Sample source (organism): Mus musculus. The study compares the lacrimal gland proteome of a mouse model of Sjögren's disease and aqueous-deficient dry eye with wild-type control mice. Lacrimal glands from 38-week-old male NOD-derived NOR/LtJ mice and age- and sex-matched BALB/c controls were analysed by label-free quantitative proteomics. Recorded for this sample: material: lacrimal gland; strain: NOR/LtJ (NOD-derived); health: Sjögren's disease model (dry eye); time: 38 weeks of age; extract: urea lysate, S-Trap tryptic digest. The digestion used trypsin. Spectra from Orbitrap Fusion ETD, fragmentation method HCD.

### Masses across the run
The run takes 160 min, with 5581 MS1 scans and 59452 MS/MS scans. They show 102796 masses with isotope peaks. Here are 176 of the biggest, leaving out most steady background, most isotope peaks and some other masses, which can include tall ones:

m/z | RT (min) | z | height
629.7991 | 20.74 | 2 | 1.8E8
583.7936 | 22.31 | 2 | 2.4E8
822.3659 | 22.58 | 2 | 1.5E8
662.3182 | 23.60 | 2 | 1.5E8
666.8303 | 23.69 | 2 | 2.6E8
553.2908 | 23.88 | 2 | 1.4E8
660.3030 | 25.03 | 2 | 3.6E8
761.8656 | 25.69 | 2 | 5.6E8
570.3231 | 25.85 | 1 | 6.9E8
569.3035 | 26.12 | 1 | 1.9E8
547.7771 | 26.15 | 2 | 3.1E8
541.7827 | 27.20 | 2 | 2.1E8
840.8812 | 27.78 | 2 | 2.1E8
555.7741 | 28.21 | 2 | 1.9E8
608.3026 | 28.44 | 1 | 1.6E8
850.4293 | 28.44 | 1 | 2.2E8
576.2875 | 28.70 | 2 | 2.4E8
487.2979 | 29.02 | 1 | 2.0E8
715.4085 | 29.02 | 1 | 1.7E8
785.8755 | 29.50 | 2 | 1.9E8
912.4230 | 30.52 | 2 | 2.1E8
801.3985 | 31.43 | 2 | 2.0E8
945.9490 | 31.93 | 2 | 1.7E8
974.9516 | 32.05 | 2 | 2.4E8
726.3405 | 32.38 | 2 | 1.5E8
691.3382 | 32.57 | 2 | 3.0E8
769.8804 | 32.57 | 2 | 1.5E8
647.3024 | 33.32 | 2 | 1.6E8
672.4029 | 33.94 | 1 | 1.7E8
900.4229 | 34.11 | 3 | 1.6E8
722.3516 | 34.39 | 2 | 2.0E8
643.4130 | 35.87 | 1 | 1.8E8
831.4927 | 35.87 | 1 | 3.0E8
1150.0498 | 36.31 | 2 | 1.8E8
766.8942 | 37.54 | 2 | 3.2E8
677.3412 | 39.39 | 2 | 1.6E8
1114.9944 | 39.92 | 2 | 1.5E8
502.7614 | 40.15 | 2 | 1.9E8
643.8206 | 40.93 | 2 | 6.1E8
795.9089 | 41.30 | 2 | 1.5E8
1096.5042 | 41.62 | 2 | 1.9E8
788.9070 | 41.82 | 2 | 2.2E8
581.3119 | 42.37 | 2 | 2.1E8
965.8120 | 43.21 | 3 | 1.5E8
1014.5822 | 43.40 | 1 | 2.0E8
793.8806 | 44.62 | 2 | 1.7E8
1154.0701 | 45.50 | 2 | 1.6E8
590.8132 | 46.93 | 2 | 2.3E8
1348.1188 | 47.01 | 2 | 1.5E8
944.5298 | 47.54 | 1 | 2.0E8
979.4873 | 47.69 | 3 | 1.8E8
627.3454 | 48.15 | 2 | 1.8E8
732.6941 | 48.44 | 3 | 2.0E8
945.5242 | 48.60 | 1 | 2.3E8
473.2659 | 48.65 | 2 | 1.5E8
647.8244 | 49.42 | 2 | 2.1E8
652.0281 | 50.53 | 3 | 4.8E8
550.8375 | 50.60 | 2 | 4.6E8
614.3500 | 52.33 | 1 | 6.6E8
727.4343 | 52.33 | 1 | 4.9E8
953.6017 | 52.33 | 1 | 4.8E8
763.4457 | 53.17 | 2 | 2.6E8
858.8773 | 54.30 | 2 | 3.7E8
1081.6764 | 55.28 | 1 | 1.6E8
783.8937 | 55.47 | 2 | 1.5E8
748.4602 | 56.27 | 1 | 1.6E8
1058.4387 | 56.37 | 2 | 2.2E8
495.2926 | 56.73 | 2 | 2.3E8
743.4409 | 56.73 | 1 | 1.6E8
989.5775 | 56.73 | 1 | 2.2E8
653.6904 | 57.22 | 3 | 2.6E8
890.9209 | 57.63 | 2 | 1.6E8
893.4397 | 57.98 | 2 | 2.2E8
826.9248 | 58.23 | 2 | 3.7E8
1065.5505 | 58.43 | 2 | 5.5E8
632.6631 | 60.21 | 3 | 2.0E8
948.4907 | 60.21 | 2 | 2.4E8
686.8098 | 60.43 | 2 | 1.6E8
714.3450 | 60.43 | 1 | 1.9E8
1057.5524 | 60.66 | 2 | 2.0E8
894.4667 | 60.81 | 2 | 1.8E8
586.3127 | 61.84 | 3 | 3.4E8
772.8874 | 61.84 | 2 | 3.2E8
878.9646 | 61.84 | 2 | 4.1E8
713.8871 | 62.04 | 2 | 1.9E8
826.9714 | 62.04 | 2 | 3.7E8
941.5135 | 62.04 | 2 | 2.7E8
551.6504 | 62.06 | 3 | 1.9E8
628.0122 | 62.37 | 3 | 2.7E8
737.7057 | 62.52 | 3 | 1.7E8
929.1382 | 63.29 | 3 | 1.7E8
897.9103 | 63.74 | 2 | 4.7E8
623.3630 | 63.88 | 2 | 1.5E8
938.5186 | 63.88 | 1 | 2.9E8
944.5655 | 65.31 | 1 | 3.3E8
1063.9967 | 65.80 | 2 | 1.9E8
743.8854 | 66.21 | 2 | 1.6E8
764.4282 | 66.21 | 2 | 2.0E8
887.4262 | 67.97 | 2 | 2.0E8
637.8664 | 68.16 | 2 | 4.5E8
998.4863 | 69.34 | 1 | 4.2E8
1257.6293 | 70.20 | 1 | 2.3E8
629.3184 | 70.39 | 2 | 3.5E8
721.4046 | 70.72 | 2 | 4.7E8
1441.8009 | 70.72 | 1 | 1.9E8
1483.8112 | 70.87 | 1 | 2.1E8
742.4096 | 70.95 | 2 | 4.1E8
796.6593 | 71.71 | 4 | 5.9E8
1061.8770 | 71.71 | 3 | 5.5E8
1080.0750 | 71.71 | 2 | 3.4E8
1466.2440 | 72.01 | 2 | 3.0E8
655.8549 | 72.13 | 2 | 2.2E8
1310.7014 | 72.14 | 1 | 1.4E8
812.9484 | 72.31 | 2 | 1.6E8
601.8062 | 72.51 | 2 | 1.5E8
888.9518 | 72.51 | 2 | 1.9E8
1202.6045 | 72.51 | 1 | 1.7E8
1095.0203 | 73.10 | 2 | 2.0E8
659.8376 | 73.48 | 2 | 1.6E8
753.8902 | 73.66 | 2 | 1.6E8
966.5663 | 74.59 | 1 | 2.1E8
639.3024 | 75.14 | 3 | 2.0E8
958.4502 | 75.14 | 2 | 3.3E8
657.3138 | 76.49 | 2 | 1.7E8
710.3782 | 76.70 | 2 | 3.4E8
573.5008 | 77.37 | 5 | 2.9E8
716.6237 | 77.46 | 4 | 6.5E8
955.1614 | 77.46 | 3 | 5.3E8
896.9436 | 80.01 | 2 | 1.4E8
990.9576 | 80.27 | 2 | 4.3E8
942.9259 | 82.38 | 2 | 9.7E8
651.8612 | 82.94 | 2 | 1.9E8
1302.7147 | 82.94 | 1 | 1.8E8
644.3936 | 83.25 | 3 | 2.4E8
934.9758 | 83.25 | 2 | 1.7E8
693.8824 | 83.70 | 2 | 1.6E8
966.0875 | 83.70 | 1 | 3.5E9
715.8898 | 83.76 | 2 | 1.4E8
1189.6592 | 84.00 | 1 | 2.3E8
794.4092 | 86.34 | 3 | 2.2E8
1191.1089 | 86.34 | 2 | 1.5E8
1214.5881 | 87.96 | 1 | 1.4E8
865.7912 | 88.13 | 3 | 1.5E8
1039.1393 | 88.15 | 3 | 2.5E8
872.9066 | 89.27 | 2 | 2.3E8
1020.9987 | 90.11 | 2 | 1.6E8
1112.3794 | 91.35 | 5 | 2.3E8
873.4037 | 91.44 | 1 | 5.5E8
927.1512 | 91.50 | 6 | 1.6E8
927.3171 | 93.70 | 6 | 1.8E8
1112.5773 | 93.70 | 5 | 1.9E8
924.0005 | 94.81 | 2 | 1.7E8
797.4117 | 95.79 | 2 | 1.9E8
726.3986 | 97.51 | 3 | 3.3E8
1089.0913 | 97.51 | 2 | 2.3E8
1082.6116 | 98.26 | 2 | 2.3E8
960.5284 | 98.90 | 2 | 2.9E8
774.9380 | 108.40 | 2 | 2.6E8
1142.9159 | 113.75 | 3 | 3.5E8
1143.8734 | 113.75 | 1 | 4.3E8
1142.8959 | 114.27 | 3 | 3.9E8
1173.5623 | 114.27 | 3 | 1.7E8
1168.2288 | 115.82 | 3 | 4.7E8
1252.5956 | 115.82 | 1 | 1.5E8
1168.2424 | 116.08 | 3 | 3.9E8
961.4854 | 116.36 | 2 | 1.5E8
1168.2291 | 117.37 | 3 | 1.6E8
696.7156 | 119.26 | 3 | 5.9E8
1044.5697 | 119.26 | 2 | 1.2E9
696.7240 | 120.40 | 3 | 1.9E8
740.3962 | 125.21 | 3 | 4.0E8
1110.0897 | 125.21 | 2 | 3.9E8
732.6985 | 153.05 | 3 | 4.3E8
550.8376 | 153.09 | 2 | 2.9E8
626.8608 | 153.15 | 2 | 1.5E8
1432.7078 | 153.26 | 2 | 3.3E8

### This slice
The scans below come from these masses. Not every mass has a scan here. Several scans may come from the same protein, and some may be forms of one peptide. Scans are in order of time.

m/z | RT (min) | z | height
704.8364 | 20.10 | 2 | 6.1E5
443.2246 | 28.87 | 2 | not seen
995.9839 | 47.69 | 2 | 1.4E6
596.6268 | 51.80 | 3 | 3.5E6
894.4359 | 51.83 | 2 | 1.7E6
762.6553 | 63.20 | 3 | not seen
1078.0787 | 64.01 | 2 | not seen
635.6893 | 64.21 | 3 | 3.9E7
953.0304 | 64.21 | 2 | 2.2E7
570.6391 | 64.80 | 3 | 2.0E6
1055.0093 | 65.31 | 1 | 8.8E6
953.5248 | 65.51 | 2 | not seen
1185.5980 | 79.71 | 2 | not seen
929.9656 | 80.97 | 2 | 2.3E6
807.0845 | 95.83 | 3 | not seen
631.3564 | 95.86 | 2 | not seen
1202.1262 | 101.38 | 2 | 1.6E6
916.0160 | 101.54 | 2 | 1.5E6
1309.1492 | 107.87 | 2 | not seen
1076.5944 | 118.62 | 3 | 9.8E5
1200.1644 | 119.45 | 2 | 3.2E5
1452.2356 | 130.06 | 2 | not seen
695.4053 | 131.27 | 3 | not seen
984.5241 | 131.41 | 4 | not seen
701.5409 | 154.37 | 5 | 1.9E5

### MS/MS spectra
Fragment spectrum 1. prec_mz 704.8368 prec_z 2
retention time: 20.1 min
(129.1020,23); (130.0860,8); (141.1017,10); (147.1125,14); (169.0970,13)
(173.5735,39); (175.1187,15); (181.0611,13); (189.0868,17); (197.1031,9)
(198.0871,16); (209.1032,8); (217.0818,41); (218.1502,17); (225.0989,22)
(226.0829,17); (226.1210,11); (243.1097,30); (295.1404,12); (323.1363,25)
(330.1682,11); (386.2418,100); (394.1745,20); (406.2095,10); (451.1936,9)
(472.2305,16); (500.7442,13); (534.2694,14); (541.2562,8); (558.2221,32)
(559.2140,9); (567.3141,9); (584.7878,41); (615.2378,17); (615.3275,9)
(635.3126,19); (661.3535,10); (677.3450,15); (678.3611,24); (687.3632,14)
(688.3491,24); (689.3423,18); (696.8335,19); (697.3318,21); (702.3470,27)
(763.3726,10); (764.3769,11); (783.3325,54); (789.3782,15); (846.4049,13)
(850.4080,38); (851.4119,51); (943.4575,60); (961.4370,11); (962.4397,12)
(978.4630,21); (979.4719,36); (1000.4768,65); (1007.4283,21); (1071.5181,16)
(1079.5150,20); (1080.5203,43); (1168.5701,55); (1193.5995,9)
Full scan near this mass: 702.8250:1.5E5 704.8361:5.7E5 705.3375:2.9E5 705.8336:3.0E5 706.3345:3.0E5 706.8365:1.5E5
Candidate peptides:
1. SELTQSQTQGSSR (99%)
What each peak is:
m/z 175.1187: y1
m/z 406.2095: y4
m/z 534.2694: y5
m/z 635.3126: y6
m/z 763.3726: y7
m/z 850.4080: y8
m/z 978.4630: y9
m/z 1079.5150: y10
m/z 217.0818: b2
m/z 330.1682: b3
m/z 961.4370: y9-17
m/z 541.2562: b5-18
m/z 189.0868: a2
m/z 962.4397: y9-17 13C
Probable co-eluting peptide: QNPAGPGSSGGDPAAK [z=2] - y1 147.1125, y2 218.1502, b2 243.1097, y4 386.2418, y8 702.3470, y9 789.3782, y10 846.4049, y11 943.4575, y12 1000.4768, y13 1071.5181, y14 1168.5701

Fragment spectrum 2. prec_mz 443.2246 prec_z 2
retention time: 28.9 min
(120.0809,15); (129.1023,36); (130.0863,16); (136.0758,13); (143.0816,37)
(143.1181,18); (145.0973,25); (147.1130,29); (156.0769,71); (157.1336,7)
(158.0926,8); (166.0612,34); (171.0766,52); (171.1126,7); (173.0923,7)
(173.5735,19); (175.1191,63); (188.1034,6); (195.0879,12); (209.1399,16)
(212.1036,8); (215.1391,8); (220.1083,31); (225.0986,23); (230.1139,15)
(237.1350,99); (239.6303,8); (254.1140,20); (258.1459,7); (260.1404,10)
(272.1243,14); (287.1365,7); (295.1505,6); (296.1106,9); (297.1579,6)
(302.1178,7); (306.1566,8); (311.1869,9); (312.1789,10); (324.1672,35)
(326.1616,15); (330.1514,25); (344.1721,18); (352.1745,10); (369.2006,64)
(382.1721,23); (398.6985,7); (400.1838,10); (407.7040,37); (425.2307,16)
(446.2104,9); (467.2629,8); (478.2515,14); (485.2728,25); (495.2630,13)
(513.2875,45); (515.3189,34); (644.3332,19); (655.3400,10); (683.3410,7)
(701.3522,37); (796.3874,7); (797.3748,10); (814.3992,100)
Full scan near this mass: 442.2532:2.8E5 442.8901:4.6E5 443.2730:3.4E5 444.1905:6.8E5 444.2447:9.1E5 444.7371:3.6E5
Candidate peptides:
1. AASAPPTDR (35%)
What each peak is:
m/z 175.1191: y1
m/z 814.3992: y8
m/z 407.7040: y8^2
m/z 143.0816: b2
m/z 230.1139: b3
m/z 495.2630: b6
m/z 158.0926: y1-17
m/z 796.3874: y8-18
m/z 797.3748: y8-17
m/z 398.6985: y8-18^2
m/z 212.1036: b3-18
m/z 467.2629: a6

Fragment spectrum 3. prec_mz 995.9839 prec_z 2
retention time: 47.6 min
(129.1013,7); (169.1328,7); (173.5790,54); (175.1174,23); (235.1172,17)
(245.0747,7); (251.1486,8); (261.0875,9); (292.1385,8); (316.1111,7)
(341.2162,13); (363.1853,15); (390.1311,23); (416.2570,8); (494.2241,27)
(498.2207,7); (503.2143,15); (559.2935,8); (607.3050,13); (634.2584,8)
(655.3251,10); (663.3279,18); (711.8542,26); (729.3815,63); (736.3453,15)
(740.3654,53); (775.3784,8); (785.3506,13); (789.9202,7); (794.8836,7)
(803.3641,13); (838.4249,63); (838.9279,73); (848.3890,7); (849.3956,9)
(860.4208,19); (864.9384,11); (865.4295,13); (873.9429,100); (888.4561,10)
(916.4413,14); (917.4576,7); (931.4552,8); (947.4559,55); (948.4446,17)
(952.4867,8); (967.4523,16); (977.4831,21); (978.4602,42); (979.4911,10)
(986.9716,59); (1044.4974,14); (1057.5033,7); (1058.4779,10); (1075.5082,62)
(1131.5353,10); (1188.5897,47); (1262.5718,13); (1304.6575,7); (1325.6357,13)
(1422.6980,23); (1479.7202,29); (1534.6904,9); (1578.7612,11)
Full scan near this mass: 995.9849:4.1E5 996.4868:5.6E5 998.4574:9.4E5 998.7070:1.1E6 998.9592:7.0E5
Candidate peptides:
1. EDAPVGPHLQSMPSEQIR (99%)
What each peak is:
m/z 175.1174: y1
m/z 416.2570: y3
m/z 729.3815: y6
m/z 860.4208: y7
m/z 947.4559: y8
m/z 1075.5082: y9
m/z 1188.5897: y10
m/z 663.3279: y11^2
m/z 1422.6980: y12
m/z 711.8542: y12^2
m/z 1479.7202: y13
m/z 740.3654: y13^2
m/z 838.4249: y15^2
m/z 873.9429: y16^2
m/z 931.4552: y17^2
m/z 245.0747: b2
m/z 316.1111: b3
m/z 803.3641: b8
m/z 916.4413: b9
m/z 1044.4974: b10
m/z 1131.5353: b11
m/z 1262.5718: b12
m/z 1057.5033: y9-18
m/z 1058.4779: y9-17
m/z 864.9384: y16-18^2
m/z 865.4295: y16-17^2
m/z 494.2241: b5-18
m/z 785.3506: b8-18
m/z 986.9716: precursor-18^2
m/z 235.1172: int(PH)
m/z 251.1486: int(HL)
m/z 292.1385: int(GPH)
m/z 838.9279: y15^2 13C

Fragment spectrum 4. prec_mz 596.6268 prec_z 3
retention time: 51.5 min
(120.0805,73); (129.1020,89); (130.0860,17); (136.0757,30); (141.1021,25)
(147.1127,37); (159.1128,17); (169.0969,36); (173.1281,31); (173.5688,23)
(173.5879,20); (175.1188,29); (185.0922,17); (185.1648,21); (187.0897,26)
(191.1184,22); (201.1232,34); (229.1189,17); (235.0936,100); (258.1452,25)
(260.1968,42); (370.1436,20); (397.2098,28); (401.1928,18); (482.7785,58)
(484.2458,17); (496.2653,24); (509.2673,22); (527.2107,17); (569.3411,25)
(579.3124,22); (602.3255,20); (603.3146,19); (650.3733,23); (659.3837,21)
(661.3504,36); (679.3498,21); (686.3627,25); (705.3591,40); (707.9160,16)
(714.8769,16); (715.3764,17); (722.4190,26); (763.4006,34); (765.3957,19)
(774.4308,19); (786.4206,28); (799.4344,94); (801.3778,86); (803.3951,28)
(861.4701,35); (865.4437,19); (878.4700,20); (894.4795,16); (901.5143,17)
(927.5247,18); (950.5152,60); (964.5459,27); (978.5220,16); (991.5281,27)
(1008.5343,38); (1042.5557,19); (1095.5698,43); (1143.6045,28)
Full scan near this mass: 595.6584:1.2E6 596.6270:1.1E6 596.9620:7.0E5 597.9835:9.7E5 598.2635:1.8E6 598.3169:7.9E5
Candidate peptides:
1. C[+45.9877]IPALDSLKPANEDQK (90%)
What each peak is:
m/z 147.1127: y1
m/z 801.3778: y7
m/z 401.1928: y7^2
m/z 1042.5557: y9
m/z 679.3498: y12^2
m/z 714.8769: y13^2
m/z 763.4006: y14^2
m/z 509.2673: y14^3
m/z 129.1020: y1-18
m/z 130.0860: y1-17
m/z 258.1452: y2-17
m/z 187.0897: y3-17^2
m/z 235.0936: a2
m/z 397.2098: int(PALD)
m/z 484.2458: int(PALDS)
m/z 527.2107: int(PANED)
m/z 715.3764: y13^2 13C

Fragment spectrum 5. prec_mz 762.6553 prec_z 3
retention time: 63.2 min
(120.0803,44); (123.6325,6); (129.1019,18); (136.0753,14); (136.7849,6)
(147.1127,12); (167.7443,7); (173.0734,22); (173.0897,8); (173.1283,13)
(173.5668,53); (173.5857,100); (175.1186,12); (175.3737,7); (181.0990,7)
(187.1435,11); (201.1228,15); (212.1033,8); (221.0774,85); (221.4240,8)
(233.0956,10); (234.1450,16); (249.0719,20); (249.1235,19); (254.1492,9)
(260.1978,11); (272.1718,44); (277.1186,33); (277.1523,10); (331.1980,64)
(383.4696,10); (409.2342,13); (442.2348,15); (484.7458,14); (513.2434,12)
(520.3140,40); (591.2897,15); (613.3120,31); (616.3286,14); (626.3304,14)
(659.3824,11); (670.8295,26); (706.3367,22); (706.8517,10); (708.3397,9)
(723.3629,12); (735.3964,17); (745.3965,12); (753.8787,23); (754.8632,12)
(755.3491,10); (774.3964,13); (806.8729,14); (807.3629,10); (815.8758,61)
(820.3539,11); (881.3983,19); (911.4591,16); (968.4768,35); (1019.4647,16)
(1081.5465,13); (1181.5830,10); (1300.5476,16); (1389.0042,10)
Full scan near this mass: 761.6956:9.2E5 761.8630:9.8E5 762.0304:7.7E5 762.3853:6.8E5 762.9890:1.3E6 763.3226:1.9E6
Candidate peptides:
1. C[+45.9877]VFEMPNENDKLNDMEPSK (90%)
What each peak is:
m/z 147.1127: y1
m/z 234.1450: y2
m/z 331.1980: y3
m/z 591.2897: y5
m/z 820.3539: y7
m/z 815.8758: y14^2
m/z 881.3983: y15^2
m/z 1019.4647: y17^2
m/z 249.0719: b2
m/z 129.1019: y1-18
m/z 442.2348: y4-18
m/z 806.8729: y14-18^2
m/z 807.3629: y14-17^2
m/z 221.0774: a2
m/z 120.0803: immonium F

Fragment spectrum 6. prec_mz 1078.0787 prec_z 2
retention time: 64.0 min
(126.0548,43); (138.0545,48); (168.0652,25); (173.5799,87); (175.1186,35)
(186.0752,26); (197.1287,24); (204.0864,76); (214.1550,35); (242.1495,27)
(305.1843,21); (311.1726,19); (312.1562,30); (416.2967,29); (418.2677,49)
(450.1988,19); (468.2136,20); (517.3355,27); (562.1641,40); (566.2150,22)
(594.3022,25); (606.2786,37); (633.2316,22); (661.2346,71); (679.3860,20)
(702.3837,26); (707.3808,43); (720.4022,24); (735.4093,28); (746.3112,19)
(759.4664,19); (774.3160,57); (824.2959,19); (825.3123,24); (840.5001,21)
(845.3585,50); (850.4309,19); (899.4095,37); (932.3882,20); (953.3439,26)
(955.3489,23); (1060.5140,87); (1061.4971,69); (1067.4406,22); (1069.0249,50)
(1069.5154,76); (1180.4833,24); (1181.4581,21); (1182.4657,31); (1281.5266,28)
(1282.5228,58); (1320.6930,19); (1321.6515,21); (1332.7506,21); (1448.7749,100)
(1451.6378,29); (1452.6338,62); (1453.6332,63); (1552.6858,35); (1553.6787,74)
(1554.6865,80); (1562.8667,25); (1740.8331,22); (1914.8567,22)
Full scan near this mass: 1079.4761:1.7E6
Candidate peptides:
1. AGAVGTHLPTSSLDIFGDLRK (60%)
What each peak is:
m/z 416.2967: y3
m/z 735.4093: y6
m/z 1448.7749: y13
m/z 594.3022: b7
m/z 707.3808: b8
m/z 679.3860: a8

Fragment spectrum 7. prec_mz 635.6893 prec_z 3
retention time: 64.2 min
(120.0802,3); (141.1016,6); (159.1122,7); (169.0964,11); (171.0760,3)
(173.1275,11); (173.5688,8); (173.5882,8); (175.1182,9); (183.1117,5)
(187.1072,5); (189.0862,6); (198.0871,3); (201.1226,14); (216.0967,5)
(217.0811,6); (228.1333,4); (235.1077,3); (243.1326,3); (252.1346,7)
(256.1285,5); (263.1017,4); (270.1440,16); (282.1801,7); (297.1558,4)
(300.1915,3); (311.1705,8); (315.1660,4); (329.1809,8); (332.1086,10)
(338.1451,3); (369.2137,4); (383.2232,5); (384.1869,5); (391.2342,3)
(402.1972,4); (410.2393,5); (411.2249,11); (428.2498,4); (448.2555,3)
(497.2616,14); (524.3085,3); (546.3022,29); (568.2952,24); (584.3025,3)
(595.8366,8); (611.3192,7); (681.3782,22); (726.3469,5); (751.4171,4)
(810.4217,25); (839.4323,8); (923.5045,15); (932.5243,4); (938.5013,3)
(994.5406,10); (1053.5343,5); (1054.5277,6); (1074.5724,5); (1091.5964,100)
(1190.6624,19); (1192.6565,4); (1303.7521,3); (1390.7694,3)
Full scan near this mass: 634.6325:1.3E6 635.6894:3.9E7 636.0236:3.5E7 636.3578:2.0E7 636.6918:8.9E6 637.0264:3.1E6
Candidate peptides:
1. ISSVQSIVPALEIANAHR (99%)
What each peak is:
m/z 175.1182: y1
m/z 497.2616: y4
m/z 568.2952: y5
m/z 681.3782: y6
m/z 810.4217: y7
m/z 923.5045: y8
m/z 994.5406: y9
m/z 1091.5964: y10
m/z 546.3022: y10^2
m/z 1190.6624: y11
m/z 595.8366: y11^2
m/z 1303.7521: y12
m/z 1390.7694: y13
m/z 201.1226: b2
m/z 1074.5724: y10-17
m/z 751.4171: y14-17^2
m/z 183.1117: b2-18
m/z 270.1440: b3-18
m/z 369.2137: b4-18
m/z 584.3025: b6-18
m/z 173.1275: a2
m/z 141.1016: int(PA-28)
m/z 159.1122: int(SV-28)
m/z 169.0964: int(PA)
m/z 187.1072: int(SV)
m/z 198.0871: int(QS-18)
m/z 216.0967: int(QS)
m/z 228.1333: int(VQ)
m/z 243.1326: int(LE)
m/z 282.1801: int(PAL)
m/z 297.1558: int(SVQ-18)
m/z 300.1915: int(SIV)
m/z 311.1705: int(QSI-18)
m/z 315.1660: int(SVQ)
m/z 329.1809: int(QSI)
m/z 402.1972: int(SSVQ)
m/z 411.2249: int(PALE)
m/z 428.2498: int(VQSI)
m/z 524.3085: int(PALEI)
Probable co-eluting peptide: SEDVLDYGPFK [z=2] - b2 217.0811, b3 332.1086, y3 391.2342, y4 448.2555, y5 611.3192, y6 726.3469, y7 839.4323, y8 938.5013

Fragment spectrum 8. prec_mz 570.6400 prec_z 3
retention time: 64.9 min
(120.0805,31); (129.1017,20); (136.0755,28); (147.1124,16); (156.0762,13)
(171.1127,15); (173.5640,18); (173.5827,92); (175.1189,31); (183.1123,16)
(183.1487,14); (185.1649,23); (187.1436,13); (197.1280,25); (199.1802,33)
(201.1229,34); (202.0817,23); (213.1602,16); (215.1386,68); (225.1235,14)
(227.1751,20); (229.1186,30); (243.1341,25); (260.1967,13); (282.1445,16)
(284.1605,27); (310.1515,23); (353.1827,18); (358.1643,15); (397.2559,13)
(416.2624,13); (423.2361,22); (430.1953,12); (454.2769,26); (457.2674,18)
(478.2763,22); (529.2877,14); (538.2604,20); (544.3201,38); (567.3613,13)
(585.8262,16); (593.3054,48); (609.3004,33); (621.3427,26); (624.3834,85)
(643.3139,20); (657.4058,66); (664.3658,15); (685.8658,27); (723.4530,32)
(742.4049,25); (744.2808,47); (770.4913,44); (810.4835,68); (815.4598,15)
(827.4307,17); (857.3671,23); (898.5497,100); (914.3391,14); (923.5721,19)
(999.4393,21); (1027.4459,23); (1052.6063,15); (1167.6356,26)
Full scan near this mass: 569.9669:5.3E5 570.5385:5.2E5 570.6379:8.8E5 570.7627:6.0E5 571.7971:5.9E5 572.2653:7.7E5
Candidate peptides:
1. IDSNLDELSVGLGHLK (99%)
What each peak is:
m/z 147.1124: y1
m/z 260.1967: y2
m/z 397.2559: y3
m/z 454.2769: y4
m/z 567.3613: y5
m/z 624.3834: y6
m/z 723.4530: y7
m/z 810.4835: y8
m/z 923.5721: y9
m/z 1052.6063: y10
m/z 1167.6356: y11
m/z 229.1186: b2
m/z 430.1953: b4
m/z 129.1017: y1-18
m/z 201.1229: a2

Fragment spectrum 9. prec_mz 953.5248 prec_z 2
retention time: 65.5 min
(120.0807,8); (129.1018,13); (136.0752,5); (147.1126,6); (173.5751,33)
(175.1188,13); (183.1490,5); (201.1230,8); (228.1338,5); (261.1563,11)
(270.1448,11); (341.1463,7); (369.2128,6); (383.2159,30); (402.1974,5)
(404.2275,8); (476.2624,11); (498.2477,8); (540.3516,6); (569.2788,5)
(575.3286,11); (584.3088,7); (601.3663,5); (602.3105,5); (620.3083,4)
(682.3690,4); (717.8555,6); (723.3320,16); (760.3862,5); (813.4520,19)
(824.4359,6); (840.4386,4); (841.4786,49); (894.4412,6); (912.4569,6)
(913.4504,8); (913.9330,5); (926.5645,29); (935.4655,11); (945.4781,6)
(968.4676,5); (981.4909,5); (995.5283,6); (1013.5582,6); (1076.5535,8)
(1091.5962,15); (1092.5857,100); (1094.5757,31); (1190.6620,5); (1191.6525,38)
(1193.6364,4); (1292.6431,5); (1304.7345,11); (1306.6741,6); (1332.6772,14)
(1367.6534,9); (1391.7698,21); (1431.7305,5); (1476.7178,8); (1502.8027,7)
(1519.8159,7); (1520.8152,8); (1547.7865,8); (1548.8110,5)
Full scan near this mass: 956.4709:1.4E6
Against scan 7, the neutral mass is about 0.99 Da heavier. The peaks in common include scan 7's b2 and y1. Moved by the same mass: scan 7's y4 to 498.2477, y5 to 569.2788, y6 to 682.3690, y9 to 995.5283, y10 to 1092.5857.
Candidate peptides:
1. ISSVQSIVPALEIAN[+0.9840]AHR (99%)
What each peak is:
m/z 175.1188: y1
m/z 383.2159: y3
m/z 498.2477: y4
m/z 569.2788: y5
m/z 682.3690: y6
m/z 995.5283: y9
m/z 1092.5857: y10
m/z 1191.6525: y11
m/z 1304.7345: y12
m/z 1391.7698: y13
m/z 1519.8159: y14
m/z 201.1230: b2
m/z 602.3105: b6
m/z 1502.8027: y14-17
m/z 270.1448: b3-18
m/z 369.2128: b4-18
m/z 584.3088: b6-18
m/z 402.1974: int(SSVQ)
m/z 1520.8152: y14 13C

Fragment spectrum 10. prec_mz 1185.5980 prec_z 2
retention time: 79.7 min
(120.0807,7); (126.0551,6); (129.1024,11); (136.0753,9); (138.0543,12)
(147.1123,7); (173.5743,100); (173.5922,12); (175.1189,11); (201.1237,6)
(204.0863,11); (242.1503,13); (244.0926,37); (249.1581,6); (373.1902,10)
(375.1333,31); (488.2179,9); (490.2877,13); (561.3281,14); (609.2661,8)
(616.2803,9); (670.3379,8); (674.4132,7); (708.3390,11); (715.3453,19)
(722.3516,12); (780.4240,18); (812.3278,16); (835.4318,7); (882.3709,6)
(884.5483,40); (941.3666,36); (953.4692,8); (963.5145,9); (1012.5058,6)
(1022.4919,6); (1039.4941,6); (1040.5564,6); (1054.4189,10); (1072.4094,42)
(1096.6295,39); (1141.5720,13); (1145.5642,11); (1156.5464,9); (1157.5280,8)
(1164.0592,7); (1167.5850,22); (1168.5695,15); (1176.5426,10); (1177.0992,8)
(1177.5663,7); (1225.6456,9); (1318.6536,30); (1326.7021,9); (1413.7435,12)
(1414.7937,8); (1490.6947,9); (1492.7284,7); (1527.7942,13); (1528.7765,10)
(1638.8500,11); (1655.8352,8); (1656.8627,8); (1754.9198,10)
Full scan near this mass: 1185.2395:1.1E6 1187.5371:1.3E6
Candidate peptides:
1. DQMLQVQNSTEPDPLLATLEK (99%)
What each peak is:
m/z 147.1123: y1
m/z 490.2877: y4
m/z 561.3281: y5
m/z 674.4132: y6
m/z 884.5483: y8
m/z 1096.6295: y10
m/z 1225.6456: y11
m/z 1326.7021: y12
m/z 1413.7435: y13
m/z 1527.7942: y14
m/z 1655.8352: y15
m/z 1754.9198: y16
m/z 244.0926: b2
m/z 375.1333: b3
m/z 488.2179: b4
m/z 616.2803: b5
m/z 715.3453: b6
m/z 129.1024: y1-18
m/z 1638.8500: y15-17
m/z 1177.0992: precursor-17^2
m/z 373.1902: int(QML)

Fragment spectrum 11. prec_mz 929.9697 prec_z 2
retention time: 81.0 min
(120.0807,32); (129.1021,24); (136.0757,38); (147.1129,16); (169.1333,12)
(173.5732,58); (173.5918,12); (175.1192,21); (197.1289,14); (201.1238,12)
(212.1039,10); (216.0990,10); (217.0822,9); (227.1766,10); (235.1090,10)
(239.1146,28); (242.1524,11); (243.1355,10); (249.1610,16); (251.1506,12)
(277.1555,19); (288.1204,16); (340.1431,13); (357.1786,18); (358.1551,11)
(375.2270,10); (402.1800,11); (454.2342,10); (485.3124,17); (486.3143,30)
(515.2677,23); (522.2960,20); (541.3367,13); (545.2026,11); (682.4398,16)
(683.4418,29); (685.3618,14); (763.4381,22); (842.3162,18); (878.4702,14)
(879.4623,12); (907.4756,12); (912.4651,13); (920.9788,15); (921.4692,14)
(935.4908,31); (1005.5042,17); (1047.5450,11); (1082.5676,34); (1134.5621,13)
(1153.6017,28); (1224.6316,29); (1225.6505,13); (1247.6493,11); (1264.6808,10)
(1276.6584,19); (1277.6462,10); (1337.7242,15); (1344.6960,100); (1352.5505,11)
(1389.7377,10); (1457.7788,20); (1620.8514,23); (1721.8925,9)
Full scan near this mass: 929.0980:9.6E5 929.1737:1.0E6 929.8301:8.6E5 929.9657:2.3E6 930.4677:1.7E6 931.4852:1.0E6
Candidate peptides:
1. HTYLPLEVC[+45.9877]NIVAGQR (90%)
What each peak is:
m/z 175.1192: y1
m/z 1005.5042: y9
m/z 1134.5621: y10
m/z 1247.6493: y11
m/z 1344.6960: y12
m/z 1457.7788: y13
m/z 1620.8514: y14
m/z 1721.8925: y15
m/z 239.1146: b2
m/z 402.1800: b3
m/z 515.2677: b4
m/z 935.4908: b8-18
m/z 920.9788: precursor-18^2
m/z 921.4692: precursor-17^2
m/z 136.0757: immonium Y

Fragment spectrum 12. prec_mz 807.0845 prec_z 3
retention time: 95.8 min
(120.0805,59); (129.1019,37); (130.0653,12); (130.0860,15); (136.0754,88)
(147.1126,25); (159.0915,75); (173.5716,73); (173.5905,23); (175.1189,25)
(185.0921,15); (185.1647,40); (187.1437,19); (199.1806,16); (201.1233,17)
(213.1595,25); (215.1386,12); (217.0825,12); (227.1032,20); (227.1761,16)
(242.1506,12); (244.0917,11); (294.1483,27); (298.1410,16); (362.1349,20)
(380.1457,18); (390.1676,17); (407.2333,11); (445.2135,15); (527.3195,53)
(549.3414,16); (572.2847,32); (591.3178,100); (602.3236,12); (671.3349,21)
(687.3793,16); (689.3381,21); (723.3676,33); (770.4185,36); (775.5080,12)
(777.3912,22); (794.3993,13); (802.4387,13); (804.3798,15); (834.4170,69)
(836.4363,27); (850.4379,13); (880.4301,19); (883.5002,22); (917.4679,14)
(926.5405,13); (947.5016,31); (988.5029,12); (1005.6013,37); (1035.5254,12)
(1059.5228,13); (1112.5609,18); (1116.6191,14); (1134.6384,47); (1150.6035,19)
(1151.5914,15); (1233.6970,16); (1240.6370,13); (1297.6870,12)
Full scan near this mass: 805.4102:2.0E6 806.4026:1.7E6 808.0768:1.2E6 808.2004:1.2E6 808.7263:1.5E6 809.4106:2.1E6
Candidate peptides:
1. VLSPEYLWDQQLLGWPSIM[+15.9949]K (99%)
What each peak is:
m/z 147.1126: y1
m/z 294.1483: y2
m/z 407.2333: y3
m/z 591.3178: y5
m/z 777.3912: y6
m/z 834.4170: y7
m/z 947.5016: y8
m/z 213.1595: b2
m/z 802.4387: b7
m/z 988.5029: b8
m/z 129.1019: y1-18
m/z 130.0860: y1-17
m/z 527.3195: y5-64
m/z 770.4185: y7-64
m/z 883.5002: y8-64
m/z 1151.5914: y19-18^2
m/z 671.3349: b6-18
m/z 185.1647: a2
m/z 390.1676: int(PEY)
m/z 445.2135: int(PSIM[+15.9949])
m/z 136.0754: immonium Y
m/z 159.0915: immonium W

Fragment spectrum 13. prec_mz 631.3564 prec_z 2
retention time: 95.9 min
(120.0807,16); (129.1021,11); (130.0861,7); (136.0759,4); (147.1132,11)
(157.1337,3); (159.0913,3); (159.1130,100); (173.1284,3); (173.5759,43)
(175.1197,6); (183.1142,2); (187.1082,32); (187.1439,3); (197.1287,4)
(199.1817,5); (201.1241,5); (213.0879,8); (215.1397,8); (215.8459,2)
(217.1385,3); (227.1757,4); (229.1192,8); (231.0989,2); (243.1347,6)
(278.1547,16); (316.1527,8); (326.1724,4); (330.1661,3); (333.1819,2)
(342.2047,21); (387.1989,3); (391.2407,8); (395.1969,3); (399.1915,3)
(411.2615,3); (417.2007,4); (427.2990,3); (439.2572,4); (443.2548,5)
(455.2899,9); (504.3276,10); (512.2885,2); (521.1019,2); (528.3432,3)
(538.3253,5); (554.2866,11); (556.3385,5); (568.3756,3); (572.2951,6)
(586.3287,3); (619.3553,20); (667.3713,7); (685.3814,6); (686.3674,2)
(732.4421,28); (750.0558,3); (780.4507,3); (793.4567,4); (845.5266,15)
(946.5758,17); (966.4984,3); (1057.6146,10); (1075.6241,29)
Candidate peptides:
1. SVETLLDLIMK (99%)
What each peak is:
m/z 147.1132: y1
m/z 278.1547: y2
m/z 391.2407: y3
m/z 504.3276: y4
m/z 619.3553: y5
m/z 732.4421: y6
m/z 845.5266: y7
m/z 946.5758: y8
m/z 1075.6241: y9
m/z 187.1082: b2
m/z 316.1527: b3
m/z 417.2007: b4
m/z 129.1021: y1-18
m/z 130.0861: y1-17
m/z 1057.6146: y9-18
m/z 399.1915: b4-18
m/z 159.1130: a2
m/z 187.1439: int(TL-28)
m/z 197.1287: int(TL-18)
m/z 199.1817: int(LL-28)
m/z 201.1241: int(VE-28)
m/z 213.0879: int(ET-18)
m/z 215.1397: int(TL)
m/z 227.1757: int(LL)
m/z 229.1192: int(VE)
m/z 231.0989: int(ET)
m/z 342.2047: int(LLD)
m/z 443.2548: int(VETL)
m/z 455.2899: int(LLDL)

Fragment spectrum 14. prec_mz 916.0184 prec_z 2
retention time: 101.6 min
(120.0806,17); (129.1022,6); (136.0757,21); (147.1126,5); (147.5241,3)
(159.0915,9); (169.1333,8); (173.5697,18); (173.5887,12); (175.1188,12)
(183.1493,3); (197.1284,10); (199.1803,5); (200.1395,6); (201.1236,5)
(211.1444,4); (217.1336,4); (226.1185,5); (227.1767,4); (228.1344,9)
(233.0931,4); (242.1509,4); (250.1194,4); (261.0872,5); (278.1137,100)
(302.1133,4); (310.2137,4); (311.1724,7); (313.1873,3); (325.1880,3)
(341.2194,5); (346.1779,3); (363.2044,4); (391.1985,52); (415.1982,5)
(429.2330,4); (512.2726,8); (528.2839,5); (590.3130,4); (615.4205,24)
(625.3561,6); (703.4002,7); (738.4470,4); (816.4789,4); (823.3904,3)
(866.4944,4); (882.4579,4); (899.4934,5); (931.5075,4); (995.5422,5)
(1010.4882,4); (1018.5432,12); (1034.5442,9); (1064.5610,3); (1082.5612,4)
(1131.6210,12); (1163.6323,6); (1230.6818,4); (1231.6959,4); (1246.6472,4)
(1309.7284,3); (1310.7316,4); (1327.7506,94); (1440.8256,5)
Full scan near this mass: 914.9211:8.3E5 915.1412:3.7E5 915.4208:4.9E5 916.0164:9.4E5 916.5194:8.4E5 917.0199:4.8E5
Candidate peptides:
1. YNIIPVLSDILQESVK (99%)
What each peak is:
m/z 147.1126: y1
m/z 590.3130: y5
m/z 703.4002: y6
m/z 816.4789: y7
m/z 931.5075: y8
m/z 1018.5432: y9
m/z 1131.6210: y10
m/z 1230.6818: y11
m/z 1327.7506: y12
m/z 1440.8256: y13
m/z 278.1137: b2
m/z 391.1985: b3
m/z 129.1022: y1-18
m/z 1309.7284: y12-18
m/z 1310.7316: y12-17
m/z 261.0872: b2-17
m/z 250.1194: a2
m/z 363.2044: a3
m/z 169.1333: int(PV-28)
m/z 183.1493: int(IP-28)
m/z 197.1284: int(PV)
m/z 199.1803: int(II-28)
m/z 200.1395: int(NI-28)
m/z 201.1236: int(LS)
m/z 211.1444: int(IP)
m/z 227.1767: int(II)
m/z 228.1344: int(NI)
m/z 242.1509: int(LQ)
m/z 310.2137: int(IPV)
m/z 341.2194: int(NII)
m/z 429.2330: int(LSDI)
m/z 512.2726: int(PVLSD)
m/z 625.3561: int(PVLSDI)
m/z 136.0757: immonium Y
m/z 1231.6959: y11 13C

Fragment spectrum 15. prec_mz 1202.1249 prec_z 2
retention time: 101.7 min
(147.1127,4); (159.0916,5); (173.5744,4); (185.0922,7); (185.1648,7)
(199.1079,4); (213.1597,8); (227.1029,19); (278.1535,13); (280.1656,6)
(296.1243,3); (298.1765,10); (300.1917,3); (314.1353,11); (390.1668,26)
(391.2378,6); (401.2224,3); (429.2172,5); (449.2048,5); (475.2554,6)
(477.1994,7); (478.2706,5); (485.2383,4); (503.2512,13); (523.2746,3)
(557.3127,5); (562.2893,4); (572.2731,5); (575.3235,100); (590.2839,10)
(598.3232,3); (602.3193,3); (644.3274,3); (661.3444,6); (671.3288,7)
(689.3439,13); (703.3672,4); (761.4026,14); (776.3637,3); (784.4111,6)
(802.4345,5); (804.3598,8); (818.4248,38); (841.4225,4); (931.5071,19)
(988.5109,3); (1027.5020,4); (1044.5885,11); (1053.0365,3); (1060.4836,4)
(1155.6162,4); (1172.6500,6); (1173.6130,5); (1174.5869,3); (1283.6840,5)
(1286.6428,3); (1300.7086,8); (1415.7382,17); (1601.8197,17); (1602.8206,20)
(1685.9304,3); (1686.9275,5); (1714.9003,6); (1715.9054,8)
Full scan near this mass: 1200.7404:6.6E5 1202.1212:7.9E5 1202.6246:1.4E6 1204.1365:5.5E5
Relative to scan 12, this peptide measures about 16.00 Da lighter. Shared peaks include that scan's b2, b7, b8 and y1. Moved by the same mass: that scan's y2 to 278.1535, y3 to 391.2378, y5 to 575.3235, y6 to 761.4026, y7 to 818.4248.
Candidate peptides:
1. VLSPEYLWDQQLLGWPSIMK (99%)
What each peak is:
m/z 147.1127: y1
m/z 278.1535: y2
m/z 391.2378: y3
m/z 478.2706: y4
m/z 575.3235: y5
m/z 761.4026: y6
m/z 818.4248: y7
m/z 931.5071: y8
m/z 1044.5885: y9
m/z 1172.6500: y10
m/z 1300.7086: y11
m/z 1415.7382: y12
m/z 1601.8197: y13
m/z 1714.9003: y14
m/z 213.1597: b2
m/z 300.1917: b3
m/z 689.3439: b6
m/z 802.4345: b7
m/z 988.5109: b8
m/z 557.3127: y5-18
m/z 1155.6162: y10-17
m/z 1283.6840: y11-17
m/z 185.1648: a2
m/z 185.0922: int(SP)
m/z 199.1079: int(PE-28)
m/z 227.1029: int(PE)
m/z 280.1656: int(LSP-18)
m/z 296.1243: int(SPE-18)
m/z 298.1765: int(LSP)
m/z 314.1353: int(SPE)
m/z 390.1668: int(PEY)
m/z 429.2172: int(PSIM)
m/z 477.1994: int(SPEY)
m/z 485.2383: int(DQQL)
m/z 503.2512: int(PEYL)
m/z 804.3598: int(PEYLWD)
m/z 159.0916: immonium W
m/z 1602.8206: y13 13C
m/z 1715.9054: y14 13C

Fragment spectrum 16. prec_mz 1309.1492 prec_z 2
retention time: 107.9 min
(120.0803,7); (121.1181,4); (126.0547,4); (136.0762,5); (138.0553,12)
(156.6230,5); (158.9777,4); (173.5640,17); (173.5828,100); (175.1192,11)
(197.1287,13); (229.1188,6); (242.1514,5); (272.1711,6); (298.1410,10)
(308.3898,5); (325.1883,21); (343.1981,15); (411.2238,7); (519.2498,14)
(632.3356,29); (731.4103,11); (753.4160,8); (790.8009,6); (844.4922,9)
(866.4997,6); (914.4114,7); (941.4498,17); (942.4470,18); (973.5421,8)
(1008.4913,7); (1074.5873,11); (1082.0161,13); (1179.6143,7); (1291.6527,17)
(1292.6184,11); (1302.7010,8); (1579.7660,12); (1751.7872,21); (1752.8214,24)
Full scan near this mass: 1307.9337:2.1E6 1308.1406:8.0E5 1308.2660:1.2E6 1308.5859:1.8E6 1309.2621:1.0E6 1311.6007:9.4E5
Candidate peptides:
1. LTQLPEAIGDC[+45.9877]ENLTELVLTENR (99%)
What each peak is:
m/z 175.1192: y1
m/z 519.2498: y4
m/z 632.3356: y5
m/z 731.4103: y6
m/z 844.4922: y7
m/z 973.5421: y8
m/z 1074.5873: y9
m/z 1579.7660: y13
m/z 1751.7872: y15
m/z 343.1981: b3
m/z 753.4160: b7
m/z 866.4997: b8
m/z 197.1287: b2-18
m/z 325.1883: b3-18
m/z 242.1514: int(AIG)
m/z 298.1410: int(PEA)
m/z 411.2238: int(LPEA)

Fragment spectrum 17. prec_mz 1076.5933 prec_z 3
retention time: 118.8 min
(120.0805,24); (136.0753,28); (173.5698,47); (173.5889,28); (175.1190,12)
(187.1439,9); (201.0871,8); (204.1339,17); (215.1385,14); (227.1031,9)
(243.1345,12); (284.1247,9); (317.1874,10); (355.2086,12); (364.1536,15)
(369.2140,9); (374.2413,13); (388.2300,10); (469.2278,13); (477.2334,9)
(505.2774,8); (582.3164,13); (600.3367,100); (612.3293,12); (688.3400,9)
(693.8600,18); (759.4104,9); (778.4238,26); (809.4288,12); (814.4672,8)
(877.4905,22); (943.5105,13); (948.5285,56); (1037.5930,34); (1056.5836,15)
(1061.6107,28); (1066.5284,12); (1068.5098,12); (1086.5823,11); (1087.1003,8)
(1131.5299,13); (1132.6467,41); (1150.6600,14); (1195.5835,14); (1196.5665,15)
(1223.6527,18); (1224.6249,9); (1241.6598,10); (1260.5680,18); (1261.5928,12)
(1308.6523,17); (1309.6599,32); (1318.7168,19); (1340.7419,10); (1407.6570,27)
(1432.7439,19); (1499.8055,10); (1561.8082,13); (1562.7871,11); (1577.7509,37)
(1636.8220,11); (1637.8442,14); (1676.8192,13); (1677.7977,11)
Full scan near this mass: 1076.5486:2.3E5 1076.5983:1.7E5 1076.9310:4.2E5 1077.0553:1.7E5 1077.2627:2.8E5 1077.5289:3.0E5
Candidate peptides:
1. LPEEISGLTSLTYLVISQNLLETIPEGIGK (90%)
What each peak is:
m/z 204.1339: y2
m/z 374.2413: y4
m/z 600.3367: y6
m/z 814.4672: y8
m/z 943.5105: y9
m/z 1056.5836: y10
m/z 469.2278: b4
m/z 582.3164: b5
m/z 1241.6598: b12
m/z 1223.6527: b12-18
m/z 1499.8055: b14-18
m/z 284.1247: int(PEG)
m/z 136.0753: immonium Y
Probable co-eluting peptide: EANFEENWAIAVNYLAAAR [z=2] - y1 175.1190, b2 201.0871, y4 388.2300, y7 778.4238, y8 877.4905, y9 948.5285, y10 1061.6107, y11 1132.6467, y14 1561.8082

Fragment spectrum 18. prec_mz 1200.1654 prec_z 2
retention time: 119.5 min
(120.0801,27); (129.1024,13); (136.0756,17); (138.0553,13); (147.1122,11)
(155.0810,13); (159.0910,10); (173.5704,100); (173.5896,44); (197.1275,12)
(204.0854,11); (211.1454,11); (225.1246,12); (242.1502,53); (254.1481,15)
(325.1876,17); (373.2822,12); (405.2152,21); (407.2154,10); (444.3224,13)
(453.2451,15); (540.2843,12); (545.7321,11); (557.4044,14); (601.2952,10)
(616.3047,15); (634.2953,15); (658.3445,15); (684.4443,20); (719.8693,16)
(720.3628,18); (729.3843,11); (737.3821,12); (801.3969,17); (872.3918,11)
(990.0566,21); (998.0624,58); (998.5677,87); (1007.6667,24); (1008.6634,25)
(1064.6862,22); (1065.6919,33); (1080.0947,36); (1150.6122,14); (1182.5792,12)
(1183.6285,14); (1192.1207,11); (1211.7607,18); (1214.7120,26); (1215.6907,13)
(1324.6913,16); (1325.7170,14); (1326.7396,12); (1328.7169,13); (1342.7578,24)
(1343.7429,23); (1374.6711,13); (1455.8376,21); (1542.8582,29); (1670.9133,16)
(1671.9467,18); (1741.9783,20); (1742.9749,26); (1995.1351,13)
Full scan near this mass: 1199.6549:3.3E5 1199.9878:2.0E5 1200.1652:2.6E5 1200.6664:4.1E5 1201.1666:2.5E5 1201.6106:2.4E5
Candidate peptides:
1. IQYPGVAQSIQSDVENLLALLK (99%)
What each peak is:
m/z 147.1122: y1
m/z 373.2822: y3
m/z 444.3224: y4
m/z 557.4044: y5
m/z 1214.7120: y11
m/z 1342.7578: y12
m/z 1455.8376: y13
m/z 1542.8582: y14
m/z 1670.9133: y15
m/z 1741.9783: y16
m/z 1995.1351: y19
m/z 998.0624: y19^2
m/z 242.1502: b2
m/z 405.2152: b3
m/z 658.3445: b6
m/z 729.3843: b7
m/z 129.1024: y1-18
m/z 1325.7170: y12-17
m/z 225.1246: b2-17
m/z 254.1481: int(PGV)
m/z 325.1876: int(PGVA)
m/z 453.2451: int(PGVAQ)
m/z 136.0756: immonium Y
m/z 998.5677: y19^2 13C
m/z 1742.9749: y16 13C

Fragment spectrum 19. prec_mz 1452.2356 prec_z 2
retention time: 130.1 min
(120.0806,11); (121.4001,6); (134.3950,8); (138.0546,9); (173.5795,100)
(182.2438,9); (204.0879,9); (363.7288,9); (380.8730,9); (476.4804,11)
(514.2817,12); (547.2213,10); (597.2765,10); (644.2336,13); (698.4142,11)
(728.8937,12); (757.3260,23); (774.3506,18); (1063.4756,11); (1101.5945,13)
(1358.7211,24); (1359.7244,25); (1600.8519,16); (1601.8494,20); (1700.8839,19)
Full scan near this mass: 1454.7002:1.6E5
Candidate peptides:
1. ADTMQNIESTIVELGSIFQQLAHMVK (90%)
What each peak is:
m/z 514.2817: y4
m/z 698.4142: y6
m/z 1101.5945: y9
m/z 1358.7211: y12
m/z 1600.8519: y14
m/z 547.2213: b5
m/z 774.3506: b7
m/z 644.2336: b6-17
m/z 757.3260: b7-17
m/z 120.0806: immonium F
m/z 1359.7244: y12 13C
m/z 1601.8494: y14 13C

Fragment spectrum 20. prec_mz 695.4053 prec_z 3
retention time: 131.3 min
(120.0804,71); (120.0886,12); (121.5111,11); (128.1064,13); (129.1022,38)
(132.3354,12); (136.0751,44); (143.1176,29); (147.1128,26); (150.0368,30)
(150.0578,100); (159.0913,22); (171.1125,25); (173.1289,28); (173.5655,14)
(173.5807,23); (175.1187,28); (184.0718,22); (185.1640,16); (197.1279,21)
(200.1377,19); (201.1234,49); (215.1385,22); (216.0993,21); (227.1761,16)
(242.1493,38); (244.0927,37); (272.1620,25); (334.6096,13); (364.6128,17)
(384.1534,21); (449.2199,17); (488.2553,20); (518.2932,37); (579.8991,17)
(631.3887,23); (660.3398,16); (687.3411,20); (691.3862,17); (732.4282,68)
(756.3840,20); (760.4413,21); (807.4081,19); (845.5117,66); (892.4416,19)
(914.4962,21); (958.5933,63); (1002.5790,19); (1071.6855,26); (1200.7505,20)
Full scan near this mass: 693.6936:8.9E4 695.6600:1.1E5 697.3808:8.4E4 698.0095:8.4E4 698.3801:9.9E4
Candidate peptides:
1. NESAIVSAIQILLTLLETR (90%)
What each peak is:
m/z 175.1187: y1
m/z 518.2932: y4
m/z 631.3887: y5
m/z 732.4282: y6
m/z 845.5117: y7
m/z 958.5933: y8
m/z 1071.6855: y9
m/z 244.0927: b2
m/z 384.1534: b4-18
m/z 216.0993: a2
m/z 272.1620: int(SAI)

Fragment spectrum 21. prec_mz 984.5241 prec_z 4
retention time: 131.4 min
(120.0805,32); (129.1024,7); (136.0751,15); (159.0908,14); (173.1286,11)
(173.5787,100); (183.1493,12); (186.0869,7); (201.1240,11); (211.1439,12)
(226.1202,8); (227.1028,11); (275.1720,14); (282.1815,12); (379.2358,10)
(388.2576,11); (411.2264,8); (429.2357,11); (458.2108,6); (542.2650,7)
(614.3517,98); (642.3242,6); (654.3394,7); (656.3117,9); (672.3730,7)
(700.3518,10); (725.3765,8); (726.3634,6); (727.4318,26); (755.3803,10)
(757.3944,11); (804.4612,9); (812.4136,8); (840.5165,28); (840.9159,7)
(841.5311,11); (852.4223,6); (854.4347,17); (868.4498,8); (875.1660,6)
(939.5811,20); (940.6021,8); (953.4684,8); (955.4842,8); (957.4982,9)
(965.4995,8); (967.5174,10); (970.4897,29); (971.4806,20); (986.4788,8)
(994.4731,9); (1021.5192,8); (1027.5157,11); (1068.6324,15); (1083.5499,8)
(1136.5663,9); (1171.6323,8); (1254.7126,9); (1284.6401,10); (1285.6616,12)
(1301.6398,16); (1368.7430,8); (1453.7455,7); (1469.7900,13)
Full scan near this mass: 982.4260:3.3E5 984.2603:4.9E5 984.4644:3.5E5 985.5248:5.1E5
Candidate peptides:
1. VTVEPQASGTPSFPLVSLFFYVVTDGQEVLLPEIGAK (90%)
What each peak is:
m/z 275.1720: y3
m/z 388.2576: y4
m/z 614.3517: y6
m/z 727.4318: y7
m/z 840.5165: y8
m/z 939.5811: y9
m/z 1068.6324: y10
m/z 1368.7430: y13
m/z 1469.7900: y14
m/z 201.1240: b2
m/z 429.2357: b4
m/z 654.3394: b6
m/z 725.3765: b7
m/z 812.4136: b8
m/z 970.4897: b10
m/z 1301.6398: b13
m/z 129.1024: y1-18
m/z 282.1815: b3-18
m/z 411.2264: b4-18
m/z 852.4223: b9-17
m/z 953.4684: b10-17
m/z 1136.5663: b12-18
m/z 173.1286: a2
m/z 183.1493: int(PL-28)
m/z 186.0869: int(GQ)
m/z 211.1439: int(PL)
m/z 226.1202: int(PQ)
m/z 227.1028: int(EP)
m/z 458.2108: int(FFY)
m/z 120.0805: immonium F
m/z 136.0751: immonium Y

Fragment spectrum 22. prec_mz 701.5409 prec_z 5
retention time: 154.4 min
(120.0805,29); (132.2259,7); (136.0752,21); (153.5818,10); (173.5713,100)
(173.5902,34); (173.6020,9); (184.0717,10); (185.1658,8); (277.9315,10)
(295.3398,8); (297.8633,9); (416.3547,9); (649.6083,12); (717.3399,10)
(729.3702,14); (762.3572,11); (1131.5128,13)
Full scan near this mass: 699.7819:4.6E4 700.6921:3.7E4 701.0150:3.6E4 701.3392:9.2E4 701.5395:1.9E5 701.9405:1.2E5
Candidate peptides: not identified

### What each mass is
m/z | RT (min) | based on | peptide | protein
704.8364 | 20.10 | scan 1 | SELTQSQTQGSSR | Trip11
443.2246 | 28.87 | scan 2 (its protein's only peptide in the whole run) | AASAPPTDR (only a guess) | Prob1, if the peptide is right (rests on one peptide)
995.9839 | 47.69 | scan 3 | EDAPVGPHLQSMPSEQIR | Eif3a
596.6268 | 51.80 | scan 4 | C[+45.9877]IPALDSLKPANEDQK | Hspd1
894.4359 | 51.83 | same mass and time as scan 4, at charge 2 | C[+45.9877]IPALDSLKPANEDQK | Hspd1
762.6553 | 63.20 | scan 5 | C[+45.9877]VFEMPNENDKLNDMEPSK | Vapa
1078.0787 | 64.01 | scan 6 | AGAVGTHLPTSSLDIFGDLRK (uncertain) | Sec11c, if the peptide is right
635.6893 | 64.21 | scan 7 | ISSVQSIVPALEIANAHR | Hspd1
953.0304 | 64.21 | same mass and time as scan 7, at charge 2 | ISSVQSIVPALEIANAHR | Hspd1
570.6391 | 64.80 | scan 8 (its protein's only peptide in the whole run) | IDSNLDELSVGLGHLK | Snap29 (rests on one peptide)
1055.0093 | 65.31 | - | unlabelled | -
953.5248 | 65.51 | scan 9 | ISSVQSIVPALEIAN[+0.9840]AHR | Hspd1
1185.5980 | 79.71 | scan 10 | DQMLQVQNSTEPDPLLATLEK | Ppp6r3
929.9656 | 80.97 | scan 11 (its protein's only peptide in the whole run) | HTYLPLEVC[+45.9877]NIVAGQR | Ago2 (or a close relative) (rests on one peptide)
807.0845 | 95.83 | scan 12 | VLSPEYLWDQQLLGWPSIM[+15.9949]K | Abo
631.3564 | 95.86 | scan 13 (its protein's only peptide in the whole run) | SVETLLDLIMK | Rab27b (rests on one peptide)
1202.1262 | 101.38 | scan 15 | VLSPEYLWDQQLLGWPSIMK | Abo
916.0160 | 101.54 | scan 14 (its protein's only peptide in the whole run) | YNIIPVLSDILQESVK | Atp6v1h (rests on one peptide)
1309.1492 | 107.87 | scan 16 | LTQLPEAIGDC[+45.9877]ENLTELVLTENR | Lrrc1
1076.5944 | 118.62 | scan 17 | LPEEISGLTSLTYLVISQNLLETIPEGIGK | Lrrc1
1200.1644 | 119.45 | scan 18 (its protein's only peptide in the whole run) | IQYPGVAQSIQSDVENLLALLK | Coq8b (rests on one peptide)
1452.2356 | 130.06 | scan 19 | ADTMQNIESTIVELGSIFQQLAHMVK | Stx5
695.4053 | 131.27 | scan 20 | NESAIVSAIQILLTLLETR | Ppp6r3
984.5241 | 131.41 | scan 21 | VTVEPQASGTPSFPLVSLFFYVVTDGQEVLLPEIGAK | Mogs
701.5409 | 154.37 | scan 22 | unlabelled | -

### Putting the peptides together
- Scans 4, 7 and 9: 2 peptides of 60 kDa heat shock protein, mitochondrial (Hspd1, P63038). These scans cover residues 251-268 and 447-462 of its 573 residues.
- Scans 10 and 20: 2 peptides of Serine/threonine-protein phosphatase 6 regulatory subunit 3 (Ppp6r3, Q922D4). These scans cover residues 224-244 and 261-279 of its 844 residues.
- Scans 16 and 17: 2 peptides of Leucine-rich repeat-containing protein 1 (Lrrc1, Q80VQ1). These scans cover residues 235-264 and 278-300 of its 524 residues.